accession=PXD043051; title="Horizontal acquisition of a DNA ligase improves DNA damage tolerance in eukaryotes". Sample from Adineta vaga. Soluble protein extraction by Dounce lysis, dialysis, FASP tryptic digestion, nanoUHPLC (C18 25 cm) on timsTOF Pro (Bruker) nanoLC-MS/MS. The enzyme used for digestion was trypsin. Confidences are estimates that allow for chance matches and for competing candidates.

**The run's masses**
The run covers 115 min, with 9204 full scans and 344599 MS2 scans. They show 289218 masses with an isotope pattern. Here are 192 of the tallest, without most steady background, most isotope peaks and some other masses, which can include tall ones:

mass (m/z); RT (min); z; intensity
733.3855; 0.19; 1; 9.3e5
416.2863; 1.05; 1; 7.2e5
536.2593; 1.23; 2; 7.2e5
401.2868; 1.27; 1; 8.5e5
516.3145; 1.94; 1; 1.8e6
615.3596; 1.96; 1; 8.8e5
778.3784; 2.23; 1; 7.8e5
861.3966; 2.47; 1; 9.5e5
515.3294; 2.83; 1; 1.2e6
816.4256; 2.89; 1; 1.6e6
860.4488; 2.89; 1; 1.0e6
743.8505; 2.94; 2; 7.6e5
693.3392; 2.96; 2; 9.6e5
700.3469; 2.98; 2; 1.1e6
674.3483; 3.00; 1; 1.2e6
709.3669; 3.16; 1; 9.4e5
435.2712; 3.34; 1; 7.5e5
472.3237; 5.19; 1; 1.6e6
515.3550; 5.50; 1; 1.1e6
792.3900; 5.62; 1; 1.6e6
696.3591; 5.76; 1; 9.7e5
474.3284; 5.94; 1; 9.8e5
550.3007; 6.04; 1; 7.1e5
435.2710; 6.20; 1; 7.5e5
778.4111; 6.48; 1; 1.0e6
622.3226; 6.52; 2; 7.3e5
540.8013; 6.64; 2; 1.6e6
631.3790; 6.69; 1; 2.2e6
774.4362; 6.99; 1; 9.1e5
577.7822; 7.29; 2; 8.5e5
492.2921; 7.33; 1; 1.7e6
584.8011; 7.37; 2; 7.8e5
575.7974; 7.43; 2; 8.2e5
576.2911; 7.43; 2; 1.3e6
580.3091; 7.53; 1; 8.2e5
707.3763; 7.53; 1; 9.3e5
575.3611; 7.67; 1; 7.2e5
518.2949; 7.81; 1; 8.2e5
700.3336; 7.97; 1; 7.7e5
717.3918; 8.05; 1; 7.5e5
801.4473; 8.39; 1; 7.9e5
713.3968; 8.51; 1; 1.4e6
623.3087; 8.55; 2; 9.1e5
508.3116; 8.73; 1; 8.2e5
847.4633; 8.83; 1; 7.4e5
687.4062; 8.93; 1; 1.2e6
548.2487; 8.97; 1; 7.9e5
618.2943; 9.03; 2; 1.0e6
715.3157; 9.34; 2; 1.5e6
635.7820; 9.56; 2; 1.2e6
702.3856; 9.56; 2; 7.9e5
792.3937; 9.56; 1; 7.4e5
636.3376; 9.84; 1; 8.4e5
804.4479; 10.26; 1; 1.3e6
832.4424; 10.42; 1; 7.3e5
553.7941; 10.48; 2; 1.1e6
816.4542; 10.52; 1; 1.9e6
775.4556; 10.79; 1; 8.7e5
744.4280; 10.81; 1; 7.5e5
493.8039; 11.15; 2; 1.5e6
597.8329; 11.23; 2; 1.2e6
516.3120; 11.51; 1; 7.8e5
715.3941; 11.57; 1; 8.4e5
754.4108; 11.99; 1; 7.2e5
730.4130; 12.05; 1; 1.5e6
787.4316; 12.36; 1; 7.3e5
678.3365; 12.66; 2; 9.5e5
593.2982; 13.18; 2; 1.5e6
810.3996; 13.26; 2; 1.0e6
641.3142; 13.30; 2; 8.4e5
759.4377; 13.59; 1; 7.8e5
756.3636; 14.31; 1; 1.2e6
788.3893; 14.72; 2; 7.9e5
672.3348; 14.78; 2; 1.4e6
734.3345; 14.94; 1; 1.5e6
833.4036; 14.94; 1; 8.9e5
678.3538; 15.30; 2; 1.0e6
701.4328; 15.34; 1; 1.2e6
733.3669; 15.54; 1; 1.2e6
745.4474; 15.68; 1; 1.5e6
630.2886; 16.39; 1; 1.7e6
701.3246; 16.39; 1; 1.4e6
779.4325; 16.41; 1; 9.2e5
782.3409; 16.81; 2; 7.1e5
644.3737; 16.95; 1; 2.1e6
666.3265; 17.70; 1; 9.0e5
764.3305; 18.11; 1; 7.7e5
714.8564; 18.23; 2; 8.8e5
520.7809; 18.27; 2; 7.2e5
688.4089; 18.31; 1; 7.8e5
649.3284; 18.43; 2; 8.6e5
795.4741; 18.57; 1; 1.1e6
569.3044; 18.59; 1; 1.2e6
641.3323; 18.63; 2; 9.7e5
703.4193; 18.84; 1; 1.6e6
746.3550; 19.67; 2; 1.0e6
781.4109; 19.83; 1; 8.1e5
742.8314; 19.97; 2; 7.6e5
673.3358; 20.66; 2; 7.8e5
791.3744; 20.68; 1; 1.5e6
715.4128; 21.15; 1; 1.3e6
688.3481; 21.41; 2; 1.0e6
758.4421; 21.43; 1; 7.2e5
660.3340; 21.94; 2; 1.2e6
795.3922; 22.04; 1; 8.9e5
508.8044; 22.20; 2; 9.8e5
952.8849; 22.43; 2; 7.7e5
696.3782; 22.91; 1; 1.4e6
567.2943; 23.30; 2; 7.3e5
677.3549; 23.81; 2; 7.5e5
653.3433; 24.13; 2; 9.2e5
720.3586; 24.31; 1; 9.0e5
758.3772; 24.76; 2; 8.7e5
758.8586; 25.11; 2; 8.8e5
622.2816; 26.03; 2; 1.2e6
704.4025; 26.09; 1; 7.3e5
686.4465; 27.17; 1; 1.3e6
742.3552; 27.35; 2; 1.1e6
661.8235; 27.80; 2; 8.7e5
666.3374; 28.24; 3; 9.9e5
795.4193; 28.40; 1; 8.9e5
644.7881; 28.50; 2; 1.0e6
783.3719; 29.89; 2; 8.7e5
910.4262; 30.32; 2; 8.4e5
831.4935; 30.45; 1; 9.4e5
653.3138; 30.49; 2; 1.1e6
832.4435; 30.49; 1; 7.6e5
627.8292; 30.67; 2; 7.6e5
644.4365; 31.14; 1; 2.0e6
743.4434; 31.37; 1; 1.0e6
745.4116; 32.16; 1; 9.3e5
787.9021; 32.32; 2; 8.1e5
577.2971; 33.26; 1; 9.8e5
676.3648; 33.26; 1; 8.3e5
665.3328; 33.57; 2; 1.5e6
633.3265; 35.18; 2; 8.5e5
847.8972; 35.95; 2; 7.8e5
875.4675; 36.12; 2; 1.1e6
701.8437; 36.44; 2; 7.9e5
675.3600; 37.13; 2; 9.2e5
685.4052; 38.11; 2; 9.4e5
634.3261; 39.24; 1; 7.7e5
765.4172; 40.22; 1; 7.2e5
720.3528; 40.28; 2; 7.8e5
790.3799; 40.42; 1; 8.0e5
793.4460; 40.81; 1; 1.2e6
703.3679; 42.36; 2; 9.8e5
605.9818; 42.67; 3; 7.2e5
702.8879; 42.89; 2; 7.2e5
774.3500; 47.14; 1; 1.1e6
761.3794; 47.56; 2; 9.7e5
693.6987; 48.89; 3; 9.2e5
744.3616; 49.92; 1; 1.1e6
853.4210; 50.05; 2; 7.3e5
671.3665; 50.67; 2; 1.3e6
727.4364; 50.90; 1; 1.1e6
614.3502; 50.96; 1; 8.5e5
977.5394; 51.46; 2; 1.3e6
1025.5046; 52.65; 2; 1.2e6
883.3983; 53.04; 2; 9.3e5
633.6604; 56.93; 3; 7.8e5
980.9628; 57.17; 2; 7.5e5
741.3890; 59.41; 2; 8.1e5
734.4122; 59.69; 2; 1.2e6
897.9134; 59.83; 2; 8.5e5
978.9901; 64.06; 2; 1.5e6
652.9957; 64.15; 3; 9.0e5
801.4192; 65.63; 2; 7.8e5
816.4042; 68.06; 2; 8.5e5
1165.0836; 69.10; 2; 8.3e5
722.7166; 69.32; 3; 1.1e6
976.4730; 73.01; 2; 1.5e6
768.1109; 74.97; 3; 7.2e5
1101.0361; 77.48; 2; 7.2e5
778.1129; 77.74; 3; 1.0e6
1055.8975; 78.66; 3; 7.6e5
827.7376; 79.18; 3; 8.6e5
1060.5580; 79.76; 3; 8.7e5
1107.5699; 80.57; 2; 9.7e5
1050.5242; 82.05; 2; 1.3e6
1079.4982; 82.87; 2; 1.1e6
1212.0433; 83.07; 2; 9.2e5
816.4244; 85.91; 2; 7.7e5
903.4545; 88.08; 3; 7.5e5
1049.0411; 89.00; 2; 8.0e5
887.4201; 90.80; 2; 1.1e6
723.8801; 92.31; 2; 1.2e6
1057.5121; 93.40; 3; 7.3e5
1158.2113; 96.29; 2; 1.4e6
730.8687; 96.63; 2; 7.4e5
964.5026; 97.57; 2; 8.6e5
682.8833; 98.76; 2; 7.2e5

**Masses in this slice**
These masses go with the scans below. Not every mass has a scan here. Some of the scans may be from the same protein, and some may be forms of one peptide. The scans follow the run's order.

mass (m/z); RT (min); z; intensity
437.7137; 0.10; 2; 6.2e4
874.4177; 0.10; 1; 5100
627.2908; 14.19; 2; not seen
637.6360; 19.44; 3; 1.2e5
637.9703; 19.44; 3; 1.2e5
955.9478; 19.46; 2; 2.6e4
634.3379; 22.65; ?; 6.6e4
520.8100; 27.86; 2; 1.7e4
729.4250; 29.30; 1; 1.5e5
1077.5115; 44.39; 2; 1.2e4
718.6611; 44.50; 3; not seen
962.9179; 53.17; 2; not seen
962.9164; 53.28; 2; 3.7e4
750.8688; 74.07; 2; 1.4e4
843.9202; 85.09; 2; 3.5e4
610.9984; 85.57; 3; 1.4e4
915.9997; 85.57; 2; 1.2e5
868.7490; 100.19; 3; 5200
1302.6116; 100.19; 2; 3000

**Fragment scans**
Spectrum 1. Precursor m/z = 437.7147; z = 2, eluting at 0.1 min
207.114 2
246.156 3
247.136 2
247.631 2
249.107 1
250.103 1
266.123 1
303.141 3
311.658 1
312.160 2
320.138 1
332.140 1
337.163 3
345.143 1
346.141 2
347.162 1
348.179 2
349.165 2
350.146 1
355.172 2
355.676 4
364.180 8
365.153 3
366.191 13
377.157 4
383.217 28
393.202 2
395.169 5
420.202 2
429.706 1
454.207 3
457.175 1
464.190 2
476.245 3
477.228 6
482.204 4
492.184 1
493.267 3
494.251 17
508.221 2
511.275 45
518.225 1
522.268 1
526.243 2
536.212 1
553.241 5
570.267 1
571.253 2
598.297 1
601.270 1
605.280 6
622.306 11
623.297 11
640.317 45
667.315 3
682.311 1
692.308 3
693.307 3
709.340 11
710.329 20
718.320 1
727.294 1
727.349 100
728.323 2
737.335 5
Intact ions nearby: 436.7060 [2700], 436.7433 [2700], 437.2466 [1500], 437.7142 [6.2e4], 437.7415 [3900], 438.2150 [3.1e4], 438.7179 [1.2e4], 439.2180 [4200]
Proposed peptide: FSEQHAR
ID confidence: very high
Close rivals: nothing close
Protein: cAMP-dependent protein kinase (EDS130_LOCUS5990, A0A813U844, Adineta ricciae)
Explained peaks: 727.349 (y6), 511.275 (y4), 640.317 (y5), 383.217 (y3), 710.329 (y6-NH3), 494.251 (y4-NH3), 366.191 (y3-NH3), 709.340 (y6-H2O), 623.297 (y5-NH3), 622.306 (y5-H2O), 364.180 (y6(2+)), 395.169 (int(EQH)), 482.204 (int(SEQH)), 377.157 (int(EQH-H2O)), 493.267 (y4-H2O), 337.163 (int(QHA)), 246.156 (y2), 207.114 (a2), 247.631 (y4-NH3(2+)), 346.141 (b3-H2O), 355.172 (y6-H2O(2+)), 266.123 (int(QH)), 345.143 (int(SEQ)), 311.658 (y5-H2O(2+))

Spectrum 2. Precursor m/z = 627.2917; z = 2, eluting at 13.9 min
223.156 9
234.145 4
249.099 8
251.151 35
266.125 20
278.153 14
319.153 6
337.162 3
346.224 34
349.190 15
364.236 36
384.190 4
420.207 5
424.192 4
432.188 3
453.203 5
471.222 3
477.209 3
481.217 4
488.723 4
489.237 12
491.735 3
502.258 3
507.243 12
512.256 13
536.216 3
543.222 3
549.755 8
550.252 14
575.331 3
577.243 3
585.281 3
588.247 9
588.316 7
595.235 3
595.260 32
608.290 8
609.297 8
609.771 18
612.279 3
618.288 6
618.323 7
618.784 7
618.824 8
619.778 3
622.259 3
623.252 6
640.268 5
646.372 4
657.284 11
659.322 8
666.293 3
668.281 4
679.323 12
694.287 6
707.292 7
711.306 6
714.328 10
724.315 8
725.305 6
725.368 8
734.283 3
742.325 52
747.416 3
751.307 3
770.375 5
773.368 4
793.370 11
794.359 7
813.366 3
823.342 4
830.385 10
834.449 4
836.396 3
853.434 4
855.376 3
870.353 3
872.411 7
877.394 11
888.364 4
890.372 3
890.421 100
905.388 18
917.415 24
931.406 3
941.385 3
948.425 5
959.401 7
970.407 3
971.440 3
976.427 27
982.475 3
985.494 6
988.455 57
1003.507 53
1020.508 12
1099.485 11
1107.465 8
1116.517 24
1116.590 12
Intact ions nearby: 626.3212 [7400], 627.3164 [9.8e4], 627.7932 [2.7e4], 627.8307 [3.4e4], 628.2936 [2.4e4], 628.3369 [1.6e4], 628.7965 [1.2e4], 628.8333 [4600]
Proposed peptide: HQASGNFYAMK
ID confidence: very high
Close rivals: nothing close
Protein: a variant or close relative of cAMP-dependent protein kinase (EDS130_LOCUS5990, A0A813U844, Adineta ricciae)
Explained peaks: 988.455 (y9), 742.325 (b7), 595.260 (b6), 976.427 (b9), 917.415 (y8), 1116.517 (y10), 266.125 (b2), 905.388 (b8), 349.190 (y3), 550.252 (y10-NH3(2+)), 278.153 (y2), 512.256 (y4), 877.394 (a8), 1099.485 (y10-NH3), 714.328 (a7), 830.385 (y7), 724.315 (b7-H2O), 659.322 (y5), 549.755 (y10-H2O(2+)), 1107.465 (b10), 249.099 (b2-NH3), 618.784 (precursor-NH3(2+)), 959.401 (b9-NH3), 618.288 (precursor-H2O(2+)), 725.305 (b7-NH3), 319.153 (b3-H2O), 453.203 (b8(2+)), 773.368 (y6), 481.217 (b5), 488.723 (b9(2+)), 424.192 (b4), 888.364 (b8-NH3), 971.440 (y9-NH3), 337.162 (b3), 813.366 (y7-NH3), 577.243 (b6-H2O)
Likely interfering peptide: HLIPNATSGESK [z=2] - 234.145 (y2), 251.151 (b2), 364.236 (b3), 420.207 (y4), 507.243 (y5), 575.331 (b5), 608.290 (y6), 646.372 (b6), 679.323 (y7), 747.416 (b7), 793.370 (y8), 834.449 (b8), 890.421 (y9), 1003.507 (y10), 1020.508 (b10), 1116.590 (y11)

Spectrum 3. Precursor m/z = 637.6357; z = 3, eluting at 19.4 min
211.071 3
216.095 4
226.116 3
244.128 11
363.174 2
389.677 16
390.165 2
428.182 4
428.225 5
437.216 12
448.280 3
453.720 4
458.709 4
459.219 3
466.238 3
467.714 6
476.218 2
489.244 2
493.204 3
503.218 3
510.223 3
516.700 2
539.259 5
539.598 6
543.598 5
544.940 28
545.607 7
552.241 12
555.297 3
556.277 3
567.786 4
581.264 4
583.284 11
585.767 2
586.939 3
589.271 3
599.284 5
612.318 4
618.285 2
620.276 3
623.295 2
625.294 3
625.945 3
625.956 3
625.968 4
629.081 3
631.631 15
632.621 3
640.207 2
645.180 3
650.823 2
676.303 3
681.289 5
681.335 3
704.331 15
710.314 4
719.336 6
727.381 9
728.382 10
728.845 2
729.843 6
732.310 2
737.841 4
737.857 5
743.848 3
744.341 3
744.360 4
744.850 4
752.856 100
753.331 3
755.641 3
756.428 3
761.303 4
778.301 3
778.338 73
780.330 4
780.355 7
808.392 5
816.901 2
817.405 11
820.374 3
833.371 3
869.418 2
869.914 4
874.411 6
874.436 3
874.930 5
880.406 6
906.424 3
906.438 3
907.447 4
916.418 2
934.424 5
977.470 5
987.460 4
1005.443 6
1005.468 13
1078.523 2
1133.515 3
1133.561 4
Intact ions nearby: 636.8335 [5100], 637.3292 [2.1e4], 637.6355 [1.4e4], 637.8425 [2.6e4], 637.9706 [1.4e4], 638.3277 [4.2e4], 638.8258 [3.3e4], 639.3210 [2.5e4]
Proposed peptide: no confident match

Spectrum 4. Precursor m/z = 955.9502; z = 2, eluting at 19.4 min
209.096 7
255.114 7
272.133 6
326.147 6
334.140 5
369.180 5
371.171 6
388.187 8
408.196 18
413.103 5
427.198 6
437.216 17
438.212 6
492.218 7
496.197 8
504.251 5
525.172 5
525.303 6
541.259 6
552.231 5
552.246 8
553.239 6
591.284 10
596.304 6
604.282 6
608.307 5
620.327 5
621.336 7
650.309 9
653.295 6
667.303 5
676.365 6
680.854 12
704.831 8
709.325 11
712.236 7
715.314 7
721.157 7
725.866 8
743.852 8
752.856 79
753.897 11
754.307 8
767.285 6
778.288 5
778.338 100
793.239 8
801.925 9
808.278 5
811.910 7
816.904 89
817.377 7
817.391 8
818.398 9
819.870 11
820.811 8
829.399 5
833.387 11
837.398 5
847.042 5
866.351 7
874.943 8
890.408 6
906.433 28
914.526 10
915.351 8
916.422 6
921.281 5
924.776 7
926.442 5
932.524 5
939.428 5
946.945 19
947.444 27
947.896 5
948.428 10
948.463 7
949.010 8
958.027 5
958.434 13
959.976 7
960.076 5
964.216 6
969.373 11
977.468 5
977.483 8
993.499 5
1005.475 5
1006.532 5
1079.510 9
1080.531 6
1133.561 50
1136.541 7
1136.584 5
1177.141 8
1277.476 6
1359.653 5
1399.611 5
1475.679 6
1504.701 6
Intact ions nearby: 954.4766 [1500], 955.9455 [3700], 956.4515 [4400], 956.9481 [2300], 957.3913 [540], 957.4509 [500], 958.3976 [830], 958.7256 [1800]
Proposed peptide: no reliable match

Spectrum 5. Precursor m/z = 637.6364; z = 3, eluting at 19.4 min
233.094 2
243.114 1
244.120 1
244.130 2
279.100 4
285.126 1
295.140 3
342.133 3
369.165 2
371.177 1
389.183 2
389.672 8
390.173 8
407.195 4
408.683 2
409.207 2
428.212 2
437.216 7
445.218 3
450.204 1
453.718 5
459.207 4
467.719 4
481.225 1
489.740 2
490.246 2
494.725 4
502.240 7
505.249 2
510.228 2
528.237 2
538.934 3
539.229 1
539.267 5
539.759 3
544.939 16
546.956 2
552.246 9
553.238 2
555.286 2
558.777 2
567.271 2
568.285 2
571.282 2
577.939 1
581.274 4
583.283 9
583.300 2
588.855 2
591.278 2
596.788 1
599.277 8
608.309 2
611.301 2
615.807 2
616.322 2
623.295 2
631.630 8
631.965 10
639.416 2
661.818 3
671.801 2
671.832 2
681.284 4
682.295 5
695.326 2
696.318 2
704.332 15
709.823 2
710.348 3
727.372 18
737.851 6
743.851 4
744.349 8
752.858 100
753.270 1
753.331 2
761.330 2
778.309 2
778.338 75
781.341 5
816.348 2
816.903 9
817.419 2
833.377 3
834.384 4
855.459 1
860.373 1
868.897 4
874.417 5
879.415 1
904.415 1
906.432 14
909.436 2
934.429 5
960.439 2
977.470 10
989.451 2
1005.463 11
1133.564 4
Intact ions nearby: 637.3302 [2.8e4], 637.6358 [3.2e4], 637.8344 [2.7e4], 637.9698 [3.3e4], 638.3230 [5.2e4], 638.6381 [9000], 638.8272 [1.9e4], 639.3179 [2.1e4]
Proposed peptide: unassigned

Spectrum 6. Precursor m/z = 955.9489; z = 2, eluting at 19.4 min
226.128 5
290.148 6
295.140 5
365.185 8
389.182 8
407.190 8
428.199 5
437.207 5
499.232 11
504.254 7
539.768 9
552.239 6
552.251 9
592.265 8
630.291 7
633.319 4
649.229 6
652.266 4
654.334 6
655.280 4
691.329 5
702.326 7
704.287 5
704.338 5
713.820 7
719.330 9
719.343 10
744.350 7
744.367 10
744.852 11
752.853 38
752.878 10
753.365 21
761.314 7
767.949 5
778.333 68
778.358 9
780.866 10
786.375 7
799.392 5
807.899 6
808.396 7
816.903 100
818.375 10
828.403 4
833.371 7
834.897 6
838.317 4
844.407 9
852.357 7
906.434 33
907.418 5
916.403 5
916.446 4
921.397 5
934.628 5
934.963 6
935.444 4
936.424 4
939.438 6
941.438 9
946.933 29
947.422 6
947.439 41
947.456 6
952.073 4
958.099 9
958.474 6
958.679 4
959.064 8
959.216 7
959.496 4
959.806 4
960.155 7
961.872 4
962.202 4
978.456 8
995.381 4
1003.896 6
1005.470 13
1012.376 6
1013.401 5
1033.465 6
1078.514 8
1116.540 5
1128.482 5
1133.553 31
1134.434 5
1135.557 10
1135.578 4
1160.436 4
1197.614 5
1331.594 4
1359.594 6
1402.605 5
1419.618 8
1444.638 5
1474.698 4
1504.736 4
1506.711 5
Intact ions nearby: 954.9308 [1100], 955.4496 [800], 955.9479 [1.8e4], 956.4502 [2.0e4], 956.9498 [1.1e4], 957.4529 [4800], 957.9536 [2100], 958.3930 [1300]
Proposed peptide: no reliable match

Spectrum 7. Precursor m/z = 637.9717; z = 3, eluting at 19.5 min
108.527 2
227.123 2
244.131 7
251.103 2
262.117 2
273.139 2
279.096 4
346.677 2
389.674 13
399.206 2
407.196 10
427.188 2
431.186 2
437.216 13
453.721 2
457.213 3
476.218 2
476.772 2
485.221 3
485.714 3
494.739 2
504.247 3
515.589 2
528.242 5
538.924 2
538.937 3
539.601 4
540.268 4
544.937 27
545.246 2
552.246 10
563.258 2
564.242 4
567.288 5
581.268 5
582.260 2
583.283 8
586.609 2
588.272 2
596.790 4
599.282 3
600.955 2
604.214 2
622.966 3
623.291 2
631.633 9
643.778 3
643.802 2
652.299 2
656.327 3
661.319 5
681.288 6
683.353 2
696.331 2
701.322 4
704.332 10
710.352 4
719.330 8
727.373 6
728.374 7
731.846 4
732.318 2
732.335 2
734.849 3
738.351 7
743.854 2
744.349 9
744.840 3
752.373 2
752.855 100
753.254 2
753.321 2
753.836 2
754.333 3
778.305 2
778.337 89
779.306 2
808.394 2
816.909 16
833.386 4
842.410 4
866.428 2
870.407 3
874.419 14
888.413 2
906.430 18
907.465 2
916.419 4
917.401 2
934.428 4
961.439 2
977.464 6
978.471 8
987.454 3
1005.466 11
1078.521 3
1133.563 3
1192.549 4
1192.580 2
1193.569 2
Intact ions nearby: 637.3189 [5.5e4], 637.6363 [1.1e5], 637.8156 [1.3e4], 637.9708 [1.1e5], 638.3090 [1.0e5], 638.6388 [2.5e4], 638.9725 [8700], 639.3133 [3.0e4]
Proposed peptide: YDKPSQNTAKPEDFDR selected as M+1
ID confidence: very high
Close rivals: nothing close
Protein: cAMP-dependent protein kinase (EDS130_LOCUS5990, A0A813U844, Adineta ricciae)
Explained peaks: 752.855 (y13(2+)), 778.337 (y6), 544.937 (y14(3+)), 906.430 (y7), 816.909 (y14(2+)), 874.419 (y15(2+)), 437.216 (y3), 389.674 (y6(2+)), 1005.466 (b9), 704.332 (y12(2+)), 407.196 (b3), 552.246 (y4), 631.633 (precursor-H2O(3+)), 744.349 (y13-NH3(2+)), 583.283 (y15(3+)), 719.330 (b6), 978.471 (y8 isotope), 244.131 (int(DK)), 681.288 (y5), 977.464 (y8), 528.242 (int(PSQNT)), 567.288 (b10(2+)), 596.790 (y10(2+)), 916.419 (b8-H2O), 1192.549 (y10), 934.428 (b8), 833.386 (b7), 279.096 (b2), 701.322 (b6-H2O), 1078.521 (y9), 599.282 (int(PSQNTA)), 504.247 (b4), 987.454 (b9-H2O), 1133.563 (b10), 453.721 (y7(2+)), 588.272 (y10-NH3(2+)), 808.394 (y14-NH3(2+)), 652.299 (y11-NH3(2+)), 888.413 (y7-H2O), 917.401 (b8-NH3), 251.103 (a2), 743.854 (y13-H2O(2+))

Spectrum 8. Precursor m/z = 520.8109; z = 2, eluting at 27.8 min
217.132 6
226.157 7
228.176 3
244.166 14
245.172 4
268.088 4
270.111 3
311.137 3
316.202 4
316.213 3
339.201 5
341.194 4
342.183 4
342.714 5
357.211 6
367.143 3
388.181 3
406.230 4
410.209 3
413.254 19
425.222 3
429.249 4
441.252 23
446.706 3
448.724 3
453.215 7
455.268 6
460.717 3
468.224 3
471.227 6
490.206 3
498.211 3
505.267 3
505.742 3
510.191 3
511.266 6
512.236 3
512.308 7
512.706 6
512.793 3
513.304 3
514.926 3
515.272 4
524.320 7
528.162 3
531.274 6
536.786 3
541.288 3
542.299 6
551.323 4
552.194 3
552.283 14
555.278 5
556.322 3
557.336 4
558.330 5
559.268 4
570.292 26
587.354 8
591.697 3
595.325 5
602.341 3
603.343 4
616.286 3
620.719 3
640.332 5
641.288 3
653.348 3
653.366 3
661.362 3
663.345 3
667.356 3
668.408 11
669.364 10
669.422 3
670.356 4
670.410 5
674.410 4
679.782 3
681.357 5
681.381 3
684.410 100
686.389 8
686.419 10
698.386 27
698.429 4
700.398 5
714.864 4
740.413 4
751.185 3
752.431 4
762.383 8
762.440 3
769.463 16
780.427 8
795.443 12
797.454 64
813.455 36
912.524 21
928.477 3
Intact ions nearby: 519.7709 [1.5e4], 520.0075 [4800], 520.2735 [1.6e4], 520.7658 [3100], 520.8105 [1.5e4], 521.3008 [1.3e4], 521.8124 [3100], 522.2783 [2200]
Proposed peptide: KVEPPFVPK
ID confidence: very high
Close rivals: nothing close
Protein: a variant or close relative of cAMP-dependent protein kinase (EDS130_LOCUS5990, A0A813U844, Adineta ricciae)
Explained peaks: 684.410 (y6), 797.454 (b7), 813.455 (y7), 698.386 (b6), 441.252 (int(PPFV)), 912.524 (y8), 769.463 (a7), 244.166 (y2), 795.443 (y7-H2O), 587.354 (y5), 780.427 (b7-NH3), 226.157 (y2-H2O), 357.211 (b3), 471.227 (int(EPPF)), 342.714 (y6(2+)), 681.357 (b6-NH3), 339.201 (b3-H2O), 551.323 (b5), 342.183 (int(PPF))

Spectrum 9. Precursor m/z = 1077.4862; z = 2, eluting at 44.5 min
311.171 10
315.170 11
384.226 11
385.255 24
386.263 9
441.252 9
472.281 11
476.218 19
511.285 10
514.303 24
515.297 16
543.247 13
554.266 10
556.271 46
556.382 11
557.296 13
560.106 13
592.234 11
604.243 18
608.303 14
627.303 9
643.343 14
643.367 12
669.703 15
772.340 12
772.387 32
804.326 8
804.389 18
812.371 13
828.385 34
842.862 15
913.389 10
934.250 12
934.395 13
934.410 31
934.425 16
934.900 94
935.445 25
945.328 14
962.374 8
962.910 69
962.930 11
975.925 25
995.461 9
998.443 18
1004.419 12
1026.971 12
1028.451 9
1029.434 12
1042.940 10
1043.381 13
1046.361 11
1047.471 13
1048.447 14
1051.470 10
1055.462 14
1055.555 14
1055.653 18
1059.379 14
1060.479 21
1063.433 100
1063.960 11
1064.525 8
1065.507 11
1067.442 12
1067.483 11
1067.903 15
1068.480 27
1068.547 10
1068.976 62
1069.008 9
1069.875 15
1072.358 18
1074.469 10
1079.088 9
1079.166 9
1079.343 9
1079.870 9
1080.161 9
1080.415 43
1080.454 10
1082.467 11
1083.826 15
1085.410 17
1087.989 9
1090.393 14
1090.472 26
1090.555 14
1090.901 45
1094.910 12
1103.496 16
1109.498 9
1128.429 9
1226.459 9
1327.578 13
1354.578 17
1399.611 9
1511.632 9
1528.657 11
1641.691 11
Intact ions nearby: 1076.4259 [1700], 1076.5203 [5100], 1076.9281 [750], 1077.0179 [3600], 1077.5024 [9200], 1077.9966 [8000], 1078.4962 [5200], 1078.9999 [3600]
Proposed peptide: TKGPGDASNFDEYEEEPLR
ID confidence: very high
Close rivals: nothing close
Protein: a variant or close relative of cAMP-dependent protein kinase (EDS130_LOCUS5990, A0A813U844, Adineta ricciae)
Explained peaks: 962.910 (y17(2+)), 1068.976 (precursor-NH3(2+)), 556.271 (b6), 828.385 (b9), 772.387 (y6), 1068.480 (precursor-H2O(2+)), 1090.472 (b11), 935.445 (y7), 385.255 (y3), 514.303 (y4), 643.343 (y5), 1047.471 (y8-NH3), 934.395 (y16(2+)), 1026.971 (y18(2+)), 384.226 (b4), 627.303 (b7), 441.252 (b5), 1511.632 (b14)

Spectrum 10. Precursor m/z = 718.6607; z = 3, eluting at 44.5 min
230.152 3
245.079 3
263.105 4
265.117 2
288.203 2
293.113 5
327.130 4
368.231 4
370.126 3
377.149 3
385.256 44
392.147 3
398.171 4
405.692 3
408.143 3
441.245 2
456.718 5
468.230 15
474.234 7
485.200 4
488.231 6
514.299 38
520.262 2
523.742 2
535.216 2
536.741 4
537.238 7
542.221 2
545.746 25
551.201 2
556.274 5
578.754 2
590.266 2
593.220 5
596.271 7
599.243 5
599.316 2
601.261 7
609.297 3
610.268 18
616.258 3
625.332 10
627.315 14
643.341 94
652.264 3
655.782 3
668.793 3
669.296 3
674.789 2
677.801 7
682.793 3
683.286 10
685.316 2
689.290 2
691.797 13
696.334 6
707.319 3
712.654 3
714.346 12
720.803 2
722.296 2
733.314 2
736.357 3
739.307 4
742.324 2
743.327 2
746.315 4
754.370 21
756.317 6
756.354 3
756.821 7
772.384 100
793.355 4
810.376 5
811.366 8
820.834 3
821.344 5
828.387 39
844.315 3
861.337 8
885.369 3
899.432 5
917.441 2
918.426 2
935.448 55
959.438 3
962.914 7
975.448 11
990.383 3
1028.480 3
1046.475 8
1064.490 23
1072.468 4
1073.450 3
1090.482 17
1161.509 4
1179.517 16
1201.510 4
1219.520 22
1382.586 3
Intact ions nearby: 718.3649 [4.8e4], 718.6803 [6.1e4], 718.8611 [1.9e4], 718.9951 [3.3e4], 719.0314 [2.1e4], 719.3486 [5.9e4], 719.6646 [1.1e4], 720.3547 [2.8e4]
Same neutral mass as scan 9, at another charge and at about the same time. Shared peaks include that scan's b9, b11, y3, y4, y5, y6, y7 and y17(2+).
Proposed peptide: TKGPGDASNFDEYEEEPLR
ID confidence: very high
Close rivals: nothing close
Protein: a variant or close relative of cAMP-dependent protein kinase (EDS130_LOCUS5990, A0A813U844, Adineta ricciae)
Explained peaks: 772.384 (y6), 643.341 (y5), 935.448 (y7), 385.256 (y3), 828.387 (b9), 514.299 (y4), 545.746 (b11(2+)), 1064.490 (y8), 1219.520 (b12), 754.370 (y6-H2O), 610.268 (b12(2+)), 1090.482 (b11), 1179.517 (y9), 468.230 (y7(2+)), 627.315 (b7), 691.797 (b13(2+)), 714.346 (b8), 975.448 (b10), 625.332 (y5-H2O), 683.286 (b13-NH3(2+)), 1046.475 (y8-H2O), 811.366 (b9-NH3), 601.261 (b12-H2O(2+)), 962.914 (y17(2+)), 537.238 (b11-NH3(2+)), 756.821 (b14(2+) isotope), 488.231 (b10(2+)), 756.317 (b14(2+)), 696.334 (b8-H2O), 556.274 (b6), 810.376 (b9-H2O), 293.113 (int(EY)), 327.130 (int(GPGD)), 368.231 (y3-NH3), 536.741 (b11-H2O(2+)), 1072.468 (b11-H2O), 1161.509 (y9-H2O), 1201.510 (b12-H2O), 263.105 (int(FD)), 230.152 (b2), 712.654 (precursor-H2O(3+)), 682.793 (b13-H2O(2+)), 1382.586 (b13), 609.297 (b7-H2O), 820.834 (b15(2+)), 1073.450 (b11-NH3), 245.079 (int(DE)), 885.369 (b16(2+)), 405.692 (b9-H2O(2+)), 392.147 (int(FDE)), 408.143 (int(DEY)), 918.426 (y7-NH3), 917.441 (y7-H2O), 523.742 (y8-H2O(2+)), 599.316 (a7), 441.245 (b5), 265.117 (int(EY-CO)), 551.201 (int(EYEE)), 288.203 (y2), 590.266 (y9(2+)), 542.221 (int(PGDASN))

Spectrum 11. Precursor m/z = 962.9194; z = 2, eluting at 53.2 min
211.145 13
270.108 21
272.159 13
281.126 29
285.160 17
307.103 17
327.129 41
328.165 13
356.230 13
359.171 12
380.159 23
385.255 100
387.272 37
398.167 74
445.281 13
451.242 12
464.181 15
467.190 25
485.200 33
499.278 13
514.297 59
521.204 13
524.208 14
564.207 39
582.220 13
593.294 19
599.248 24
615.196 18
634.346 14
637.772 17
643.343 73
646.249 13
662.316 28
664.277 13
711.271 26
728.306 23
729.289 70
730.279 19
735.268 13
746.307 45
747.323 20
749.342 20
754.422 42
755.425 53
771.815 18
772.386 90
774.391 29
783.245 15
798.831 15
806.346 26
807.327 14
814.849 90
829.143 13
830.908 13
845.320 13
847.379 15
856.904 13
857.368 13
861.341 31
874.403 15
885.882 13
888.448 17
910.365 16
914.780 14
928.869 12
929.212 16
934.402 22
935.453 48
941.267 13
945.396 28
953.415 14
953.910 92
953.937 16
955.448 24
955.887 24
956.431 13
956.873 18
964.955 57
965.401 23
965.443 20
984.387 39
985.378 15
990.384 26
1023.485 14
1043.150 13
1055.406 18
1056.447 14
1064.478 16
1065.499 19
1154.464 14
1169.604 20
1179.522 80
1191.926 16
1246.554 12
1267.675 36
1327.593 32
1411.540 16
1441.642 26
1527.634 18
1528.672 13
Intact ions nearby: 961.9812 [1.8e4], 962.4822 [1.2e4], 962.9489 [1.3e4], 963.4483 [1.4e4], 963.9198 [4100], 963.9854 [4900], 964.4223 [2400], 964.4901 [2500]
Compared with scan 9, the neutral mass is about 229.13 Da lighter. The peaks in common include that scan's y3, y4, y5, y6, y7 and y16(2+). Moved by the same mass: scan 9's b6 to 327.129 (b4 here), b7 to 398.167 (b5 here), b9 to 599.248 (b7 here), b11 to 861.341 (b9 here).
Proposed peptide: GPGDASNFDEYEEEPLR
ID confidence: very high
Close rivals: nothing close
Protein: a variant or close relative of cAMP-dependent protein kinase (EDS130_LOCUS5990, A0A813U844, Adineta ricciae)
Explained peaks: 385.255 (y3), 953.910 (precursor-H2O(2+)), 772.386 (y6), 1179.522 (y9), 398.167 (b5), 643.343 (y5), 729.289 (b8-NH3), 514.297 (y4), 935.453 (y7), 746.307 (b8), 327.129 (b4), 485.200 (b6), 861.341 (b9), 990.384 (b10), 467.190 (b6-H2O), 599.248 (b7), 728.306 (b8-H2O), 380.159 (b5-H2O), 934.402 (y16(2+)), 270.108 (int(PGD)), 1527.634 (y12), 1411.540 (b13), 1064.478 (y8), 464.181 (int(SNFD)), 857.368 (y14(2+)), 211.145 (int(PL)), 582.220 (b7-NH3), 885.882 (y15(2+))

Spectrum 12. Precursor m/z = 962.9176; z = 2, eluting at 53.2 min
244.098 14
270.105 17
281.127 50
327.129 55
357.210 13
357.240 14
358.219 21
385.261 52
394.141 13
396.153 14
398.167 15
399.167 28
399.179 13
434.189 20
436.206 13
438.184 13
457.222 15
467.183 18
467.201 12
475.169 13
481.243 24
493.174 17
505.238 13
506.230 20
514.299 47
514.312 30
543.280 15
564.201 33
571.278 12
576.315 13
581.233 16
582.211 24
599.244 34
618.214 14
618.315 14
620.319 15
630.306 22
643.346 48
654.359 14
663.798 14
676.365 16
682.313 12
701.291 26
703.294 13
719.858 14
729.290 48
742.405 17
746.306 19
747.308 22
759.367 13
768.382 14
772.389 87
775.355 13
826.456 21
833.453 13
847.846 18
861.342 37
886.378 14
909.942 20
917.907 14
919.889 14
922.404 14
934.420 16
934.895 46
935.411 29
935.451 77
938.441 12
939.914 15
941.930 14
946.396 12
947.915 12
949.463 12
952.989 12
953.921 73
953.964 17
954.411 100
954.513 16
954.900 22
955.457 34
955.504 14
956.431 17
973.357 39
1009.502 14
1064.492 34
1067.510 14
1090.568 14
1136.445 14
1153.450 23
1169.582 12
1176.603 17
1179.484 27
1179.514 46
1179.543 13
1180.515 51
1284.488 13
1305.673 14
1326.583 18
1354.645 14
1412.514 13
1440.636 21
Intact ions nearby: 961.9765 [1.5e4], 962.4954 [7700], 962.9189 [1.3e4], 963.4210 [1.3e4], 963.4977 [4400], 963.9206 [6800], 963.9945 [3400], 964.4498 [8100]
The same precursor as scan 11 and at about the same time. The peaks in common include scan 11's y3, y4, y5, y6, y7, y8, y9 and y16(2+).
Proposed peptide: GPGDASNFDEYEEEPLR
ID confidence: very high
Close rivals: nothing close
Protein: a variant or close relative of cAMP-dependent protein kinase (EDS130_LOCUS5990, A0A813U844, Adineta ricciae)
Explained peaks: 954.411 (precursor-NH3(2+)), 772.389 (y6), 935.451 (y7), 953.921 (precursor-H2O(2+)), 327.129 (b4), 385.261 (y3), 1180.515 (y9 isotope), 729.290 (b8-NH3), 643.346 (y5), 514.299 (y4), 1179.514 (y9), 973.357 (b10-NH3), 861.342 (b9), 599.244 (b7), 1064.492 (y8), 582.211 (b7-NH3), 1153.450 (b11), 1440.636 (y11), 746.306 (b8), 467.183 (b6-H2O), 1326.583 (y10), 581.233 (b7-H2O), 934.420 (y16(2+)), 398.167 (b5), 663.798 (y10(2+))

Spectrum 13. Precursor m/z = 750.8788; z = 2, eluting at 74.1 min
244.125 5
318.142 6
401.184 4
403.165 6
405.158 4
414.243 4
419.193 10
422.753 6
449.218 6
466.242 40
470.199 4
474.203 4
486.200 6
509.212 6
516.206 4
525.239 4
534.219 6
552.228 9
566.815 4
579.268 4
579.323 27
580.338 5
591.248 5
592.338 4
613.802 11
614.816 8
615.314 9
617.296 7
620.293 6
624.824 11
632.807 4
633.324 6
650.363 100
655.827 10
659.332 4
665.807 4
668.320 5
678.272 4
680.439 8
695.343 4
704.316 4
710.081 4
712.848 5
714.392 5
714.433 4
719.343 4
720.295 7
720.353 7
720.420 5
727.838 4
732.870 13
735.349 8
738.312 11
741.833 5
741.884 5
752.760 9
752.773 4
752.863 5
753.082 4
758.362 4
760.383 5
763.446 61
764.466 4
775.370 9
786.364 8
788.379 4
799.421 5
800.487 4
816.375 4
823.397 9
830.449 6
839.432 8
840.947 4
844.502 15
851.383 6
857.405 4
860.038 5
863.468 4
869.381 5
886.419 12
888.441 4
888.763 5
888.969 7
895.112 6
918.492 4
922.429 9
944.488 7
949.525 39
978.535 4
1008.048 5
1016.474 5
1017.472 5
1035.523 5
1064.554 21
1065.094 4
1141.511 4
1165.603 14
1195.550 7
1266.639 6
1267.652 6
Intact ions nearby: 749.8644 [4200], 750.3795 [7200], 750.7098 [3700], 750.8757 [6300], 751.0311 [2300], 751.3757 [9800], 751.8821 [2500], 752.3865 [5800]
Proposed peptide: FSTTDWIAIYQR
ID confidence: very high
Close rivals: nothing close
Protein: a variant or close relative of cAMP-dependent protein kinase (EDS130_LOCUS5990, A0A813U844, Adineta ricciae)
Explained peaks: 650.363 (y5), 763.446 (y6), 466.242 (y3), 949.525 (y7), 579.323 (y4), 1064.554 (y8), 1165.603 (y9), 624.824 (y10-H2O(2+)), 738.312 (b6), 419.193 (b4-H2O), 823.397 (a7), 552.228 (b5), 922.429 (b8), 720.295 (b6-H2O), 1267.652 (y10 isotope), 534.219 (b5-H2O), 449.218 (y3-NH3), 318.142 (b3-H2O), 1266.639 (y10), 851.383 (b7), 1035.523 (b9)

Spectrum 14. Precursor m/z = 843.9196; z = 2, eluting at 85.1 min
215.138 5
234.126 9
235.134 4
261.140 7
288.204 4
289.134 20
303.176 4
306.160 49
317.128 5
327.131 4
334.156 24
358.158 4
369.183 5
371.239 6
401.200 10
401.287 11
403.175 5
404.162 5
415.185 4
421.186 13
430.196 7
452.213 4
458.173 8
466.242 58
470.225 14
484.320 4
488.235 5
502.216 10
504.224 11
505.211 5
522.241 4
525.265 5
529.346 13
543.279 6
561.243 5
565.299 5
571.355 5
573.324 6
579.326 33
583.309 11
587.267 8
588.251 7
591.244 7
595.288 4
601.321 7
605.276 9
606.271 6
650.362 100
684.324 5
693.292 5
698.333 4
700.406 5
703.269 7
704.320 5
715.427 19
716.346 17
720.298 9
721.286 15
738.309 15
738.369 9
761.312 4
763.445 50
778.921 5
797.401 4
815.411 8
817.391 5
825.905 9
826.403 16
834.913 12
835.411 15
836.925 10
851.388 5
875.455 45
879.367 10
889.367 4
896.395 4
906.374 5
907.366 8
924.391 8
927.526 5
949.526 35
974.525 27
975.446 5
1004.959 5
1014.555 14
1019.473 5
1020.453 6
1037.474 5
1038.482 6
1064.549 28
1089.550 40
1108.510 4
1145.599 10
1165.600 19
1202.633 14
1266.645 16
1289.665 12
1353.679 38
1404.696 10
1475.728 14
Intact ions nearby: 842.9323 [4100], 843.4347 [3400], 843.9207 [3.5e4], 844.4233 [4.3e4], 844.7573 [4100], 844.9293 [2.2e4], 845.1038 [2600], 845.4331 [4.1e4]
Compared with scan 13, the neutral mass is about 186.08 Da heavier. Recurring here: scan 13's y3, y4, y5, y6, y7, y8, y9 and y10. Shifted by that mass: that scan's b5 to 738.309 (b6 here), b6 to 924.391 (b7 here), b7 to 1037.474 (b8 here), b8 to 1108.510 (b9 here).
Proposed peptide: WFSTTDWIAIYQR
ID confidence: very high
Close rivals: nothing close
Protein: a variant or close relative of cAMP-dependent protein kinase (EDS130_LOCUS5990, A0A813U844, Adineta ricciae)
Explained peaks: 650.362 (y5), 466.242 (y3), 763.445 (y6), 306.160 (a2), 1353.679 (y11), 949.526 (y7), 579.326 (y4), 1064.549 (y8), 334.156 (b2), 1165.600 (y9), 1266.645 (y10), 738.309 (b6), 835.411 (precursor-NH3(2+)), 421.186 (b3), 834.913 (precursor-H2O(2+)), 583.309 (y9(2+)), 504.224 (b4-H2O), 720.298 (b6-H2O), 605.276 (b5-H2O), 924.391 (b7), 1038.482 (b8 isotope), 1019.473 (b8-H2O), 1037.474 (b8), 403.175 (b3-H2O), 906.374 (b7-H2O), 896.395 (a7), 303.176 (y2), 1108.510 (b9), 522.241 (b4)

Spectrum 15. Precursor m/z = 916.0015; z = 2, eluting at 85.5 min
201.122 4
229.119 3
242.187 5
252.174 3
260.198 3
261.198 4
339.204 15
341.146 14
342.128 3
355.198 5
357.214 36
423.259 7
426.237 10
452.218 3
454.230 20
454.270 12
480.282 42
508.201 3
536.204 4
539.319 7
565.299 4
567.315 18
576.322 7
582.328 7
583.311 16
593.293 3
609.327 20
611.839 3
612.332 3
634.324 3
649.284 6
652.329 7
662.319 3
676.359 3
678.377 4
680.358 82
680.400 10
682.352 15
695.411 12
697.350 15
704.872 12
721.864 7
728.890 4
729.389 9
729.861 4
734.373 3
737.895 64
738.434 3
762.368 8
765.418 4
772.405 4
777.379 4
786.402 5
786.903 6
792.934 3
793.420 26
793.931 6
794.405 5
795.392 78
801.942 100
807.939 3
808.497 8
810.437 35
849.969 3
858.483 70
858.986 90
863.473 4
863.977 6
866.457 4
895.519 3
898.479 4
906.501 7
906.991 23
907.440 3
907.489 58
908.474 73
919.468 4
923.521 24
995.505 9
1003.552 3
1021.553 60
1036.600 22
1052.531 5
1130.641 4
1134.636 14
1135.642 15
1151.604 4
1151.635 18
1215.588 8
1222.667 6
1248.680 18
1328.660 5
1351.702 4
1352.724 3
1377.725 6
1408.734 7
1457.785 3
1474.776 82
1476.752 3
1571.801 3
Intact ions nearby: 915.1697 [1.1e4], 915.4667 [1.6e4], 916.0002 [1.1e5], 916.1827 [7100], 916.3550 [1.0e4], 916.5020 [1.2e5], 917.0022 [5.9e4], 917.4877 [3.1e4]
Proposed peptide: DLKPENLLIDAEGYLK
ID confidence: very high
Close rivals: nothing close
Protein: cAMP-dependent protein kinase (EDS130_LOCUS5990, A0A813U844, Adineta ricciae)
Explained peaks: 801.942 (y14(2+)), 858.986 (y15(2+) isotope), 1474.776 (y13), 680.358 (y6), 795.392 (y7), 908.474 (y8), 858.483 (y15(2+)), 737.895 (y13(2+)), 1021.553 (y9), 907.489 (precursor-NH3(2+)), 480.282 (y4), 357.214 (b3), 810.437 (b7), 793.420 (b7-NH3), 923.521 (b8), 906.991 (precursor-H2O(2+)), 1036.600 (b9), 454.230 (int(PENL)), 609.327 (y5), 1248.680 (y11), 567.315 (b10-H2O(2+)), 1151.635 (b10), 583.311 (b5), 1135.642 (y10 isotope), 697.350 (b6), 339.204 (b3-H2O), 341.146 (int(PEN)), 1134.636 (y10), 454.270 (b4), 704.872 (b13(2+)), 680.400 (int(PENLLI)), 729.389 (y13-NH3(2+)), 576.322 (b10(2+)), 906.501 (b8-NH3), 1408.734 (b13), 423.259 (y3), 786.903 (b14(2+) isotope), 1222.667 (b11), 1377.725 (y12), 355.198 (int(KPE)), 242.187 (y2-H2O), 786.402 (b14(2+)), 1351.702 (b12), 777.379 (y7-H2O), 728.890 (y13-H2O(2+)), 565.299 (b5-H2O), 201.122 (a2), 260.198 (y2), 849.969 (y15-NH3(2+)), 229.119 (b2), 1003.552 (y9-H2O), 1571.801 (b14), 676.359 (b12(2+)), 792.934 (y14-H2O(2+)), 611.839 (b11(2+))

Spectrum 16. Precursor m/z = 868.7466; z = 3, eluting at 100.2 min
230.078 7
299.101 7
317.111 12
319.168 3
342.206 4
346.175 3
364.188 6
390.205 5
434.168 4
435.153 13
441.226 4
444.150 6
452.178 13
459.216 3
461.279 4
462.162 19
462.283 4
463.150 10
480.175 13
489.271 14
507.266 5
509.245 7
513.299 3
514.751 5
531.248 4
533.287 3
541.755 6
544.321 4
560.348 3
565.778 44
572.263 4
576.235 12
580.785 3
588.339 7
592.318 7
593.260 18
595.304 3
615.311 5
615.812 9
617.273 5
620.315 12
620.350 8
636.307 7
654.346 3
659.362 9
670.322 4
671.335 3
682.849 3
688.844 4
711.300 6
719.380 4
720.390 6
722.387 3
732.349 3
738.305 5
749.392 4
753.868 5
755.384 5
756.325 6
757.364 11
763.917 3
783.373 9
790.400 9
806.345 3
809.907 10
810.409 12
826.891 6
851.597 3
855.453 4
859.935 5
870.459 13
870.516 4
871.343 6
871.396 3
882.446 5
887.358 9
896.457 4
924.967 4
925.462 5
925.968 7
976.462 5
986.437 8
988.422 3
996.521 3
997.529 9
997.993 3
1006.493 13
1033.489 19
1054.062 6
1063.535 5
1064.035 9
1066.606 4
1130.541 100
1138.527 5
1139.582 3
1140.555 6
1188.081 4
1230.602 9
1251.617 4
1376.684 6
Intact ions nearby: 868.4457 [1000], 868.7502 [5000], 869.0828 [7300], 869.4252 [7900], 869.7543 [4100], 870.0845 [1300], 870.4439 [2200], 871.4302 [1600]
Proposed peptide: DNSYLYMVLEFVPGGEMFSHLR
ID confidence: very high
Close rivals: nothing close
Protein: cAMP-dependent protein kinase (EDS130_LOCUS5990, A0A813U844, Adineta ricciae)
Explained peaks: 1130.541 (y10), 565.778 (y10(2+)), 1033.489 (y9), 462.162 (b4-H2O), 593.260 (b5), 489.271 (int(VLEF)), 480.175 (b4), 1006.493 (y17(2+)), 452.178 (a4), 576.235 (b5-NH3), 810.409 (y14(2+) isotope), 317.111 (b3), 463.150 (b4-NH3), 809.907 (y14(2+)), 790.400 (y6), 659.362 (y5), 887.358 (b7), 986.437 (b8), 925.968 (y16(2+) 2nd isotope), 299.101 (b3-H2O), 230.078 (b2), 756.325 (b6), 1376.684 (y12), 364.188 (int(SYL)), 976.462 (y8), 925.462 (y16(2+) isotope), 738.305 (b6-H2O), 507.266 (int(LYMV)), 390.205 (int(LEF)), 615.311 (y11(2+)), 688.844 (y12(2+)), 924.967 (y16(2+)), 1188.081 (y20(2+)), 997.993 (y17-NH3(2+)), 346.175 (int(SYL-H2O))

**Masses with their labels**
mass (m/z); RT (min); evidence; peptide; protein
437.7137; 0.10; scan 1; FSEQHAR; cAMP-dependent protein kinase (A0A813U844)
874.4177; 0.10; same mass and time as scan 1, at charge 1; FSEQHAR; cAMP-dependent protein kinase (A0A813U844)
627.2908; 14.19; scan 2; HQASGNFYAMK; a variant or close relative of cAMP-dependent protein kinase (A0A813U844)
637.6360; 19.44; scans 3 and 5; unknown; -
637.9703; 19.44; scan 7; YDKPSQNTAKPEDFDR selected as M+1; cAMP-dependent protein kinase (A0A813U844)
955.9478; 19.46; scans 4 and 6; unknown; -
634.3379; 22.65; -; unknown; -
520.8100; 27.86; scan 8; KVEPPFVPK; a variant or close relative of cAMP-dependent protein kinase (A0A813U844)
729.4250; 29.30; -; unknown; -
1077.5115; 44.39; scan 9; TKGPGDASNFDEYEEEPLR; a variant or close relative of cAMP-dependent protein kinase (A0A813U844)
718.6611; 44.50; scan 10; TKGPGDASNFDEYEEEPLR; a variant or close relative of cAMP-dependent protein kinase (A0A813U844)
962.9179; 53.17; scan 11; GPGDASNFDEYEEEPLR; a variant or close relative of cAMP-dependent protein kinase (A0A813U844)
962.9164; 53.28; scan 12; GPGDASNFDEYEEEPLR; a variant or close relative of cAMP-dependent protein kinase (A0A813U844)
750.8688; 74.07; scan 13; FSTTDWIAIYQR; a variant or close relative of cAMP-dependent protein kinase (A0A813U844)
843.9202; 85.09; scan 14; WFSTTDWIAIYQR; a variant or close relative of cAMP-dependent protein kinase (A0A813U844)
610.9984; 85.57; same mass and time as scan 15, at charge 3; DLKPENLLIDAEGYLK; cAMP-dependent protein kinase (A0A813U844)
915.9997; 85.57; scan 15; DLKPENLLIDAEGYLK; cAMP-dependent protein kinase (A0A813U844)
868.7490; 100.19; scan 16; DNSYLYMVLEFVPGGEMFSHLR; cAMP-dependent protein kinase (A0A813U844)
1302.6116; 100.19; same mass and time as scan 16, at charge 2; DNSYLYMVLEFVPGGEMFSHLR; cAMP-dependent protein kinase (A0A813U844)

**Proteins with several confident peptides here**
- Scans 1, 2, 7, 8, 9, 10, 11, 12, 13, 14, 15 and 16: 10 peptides of cAMP-dependent protein kinase (EDS130_LOCUS5990, A0A813U844, Adineta ricciae) or of its close relatives.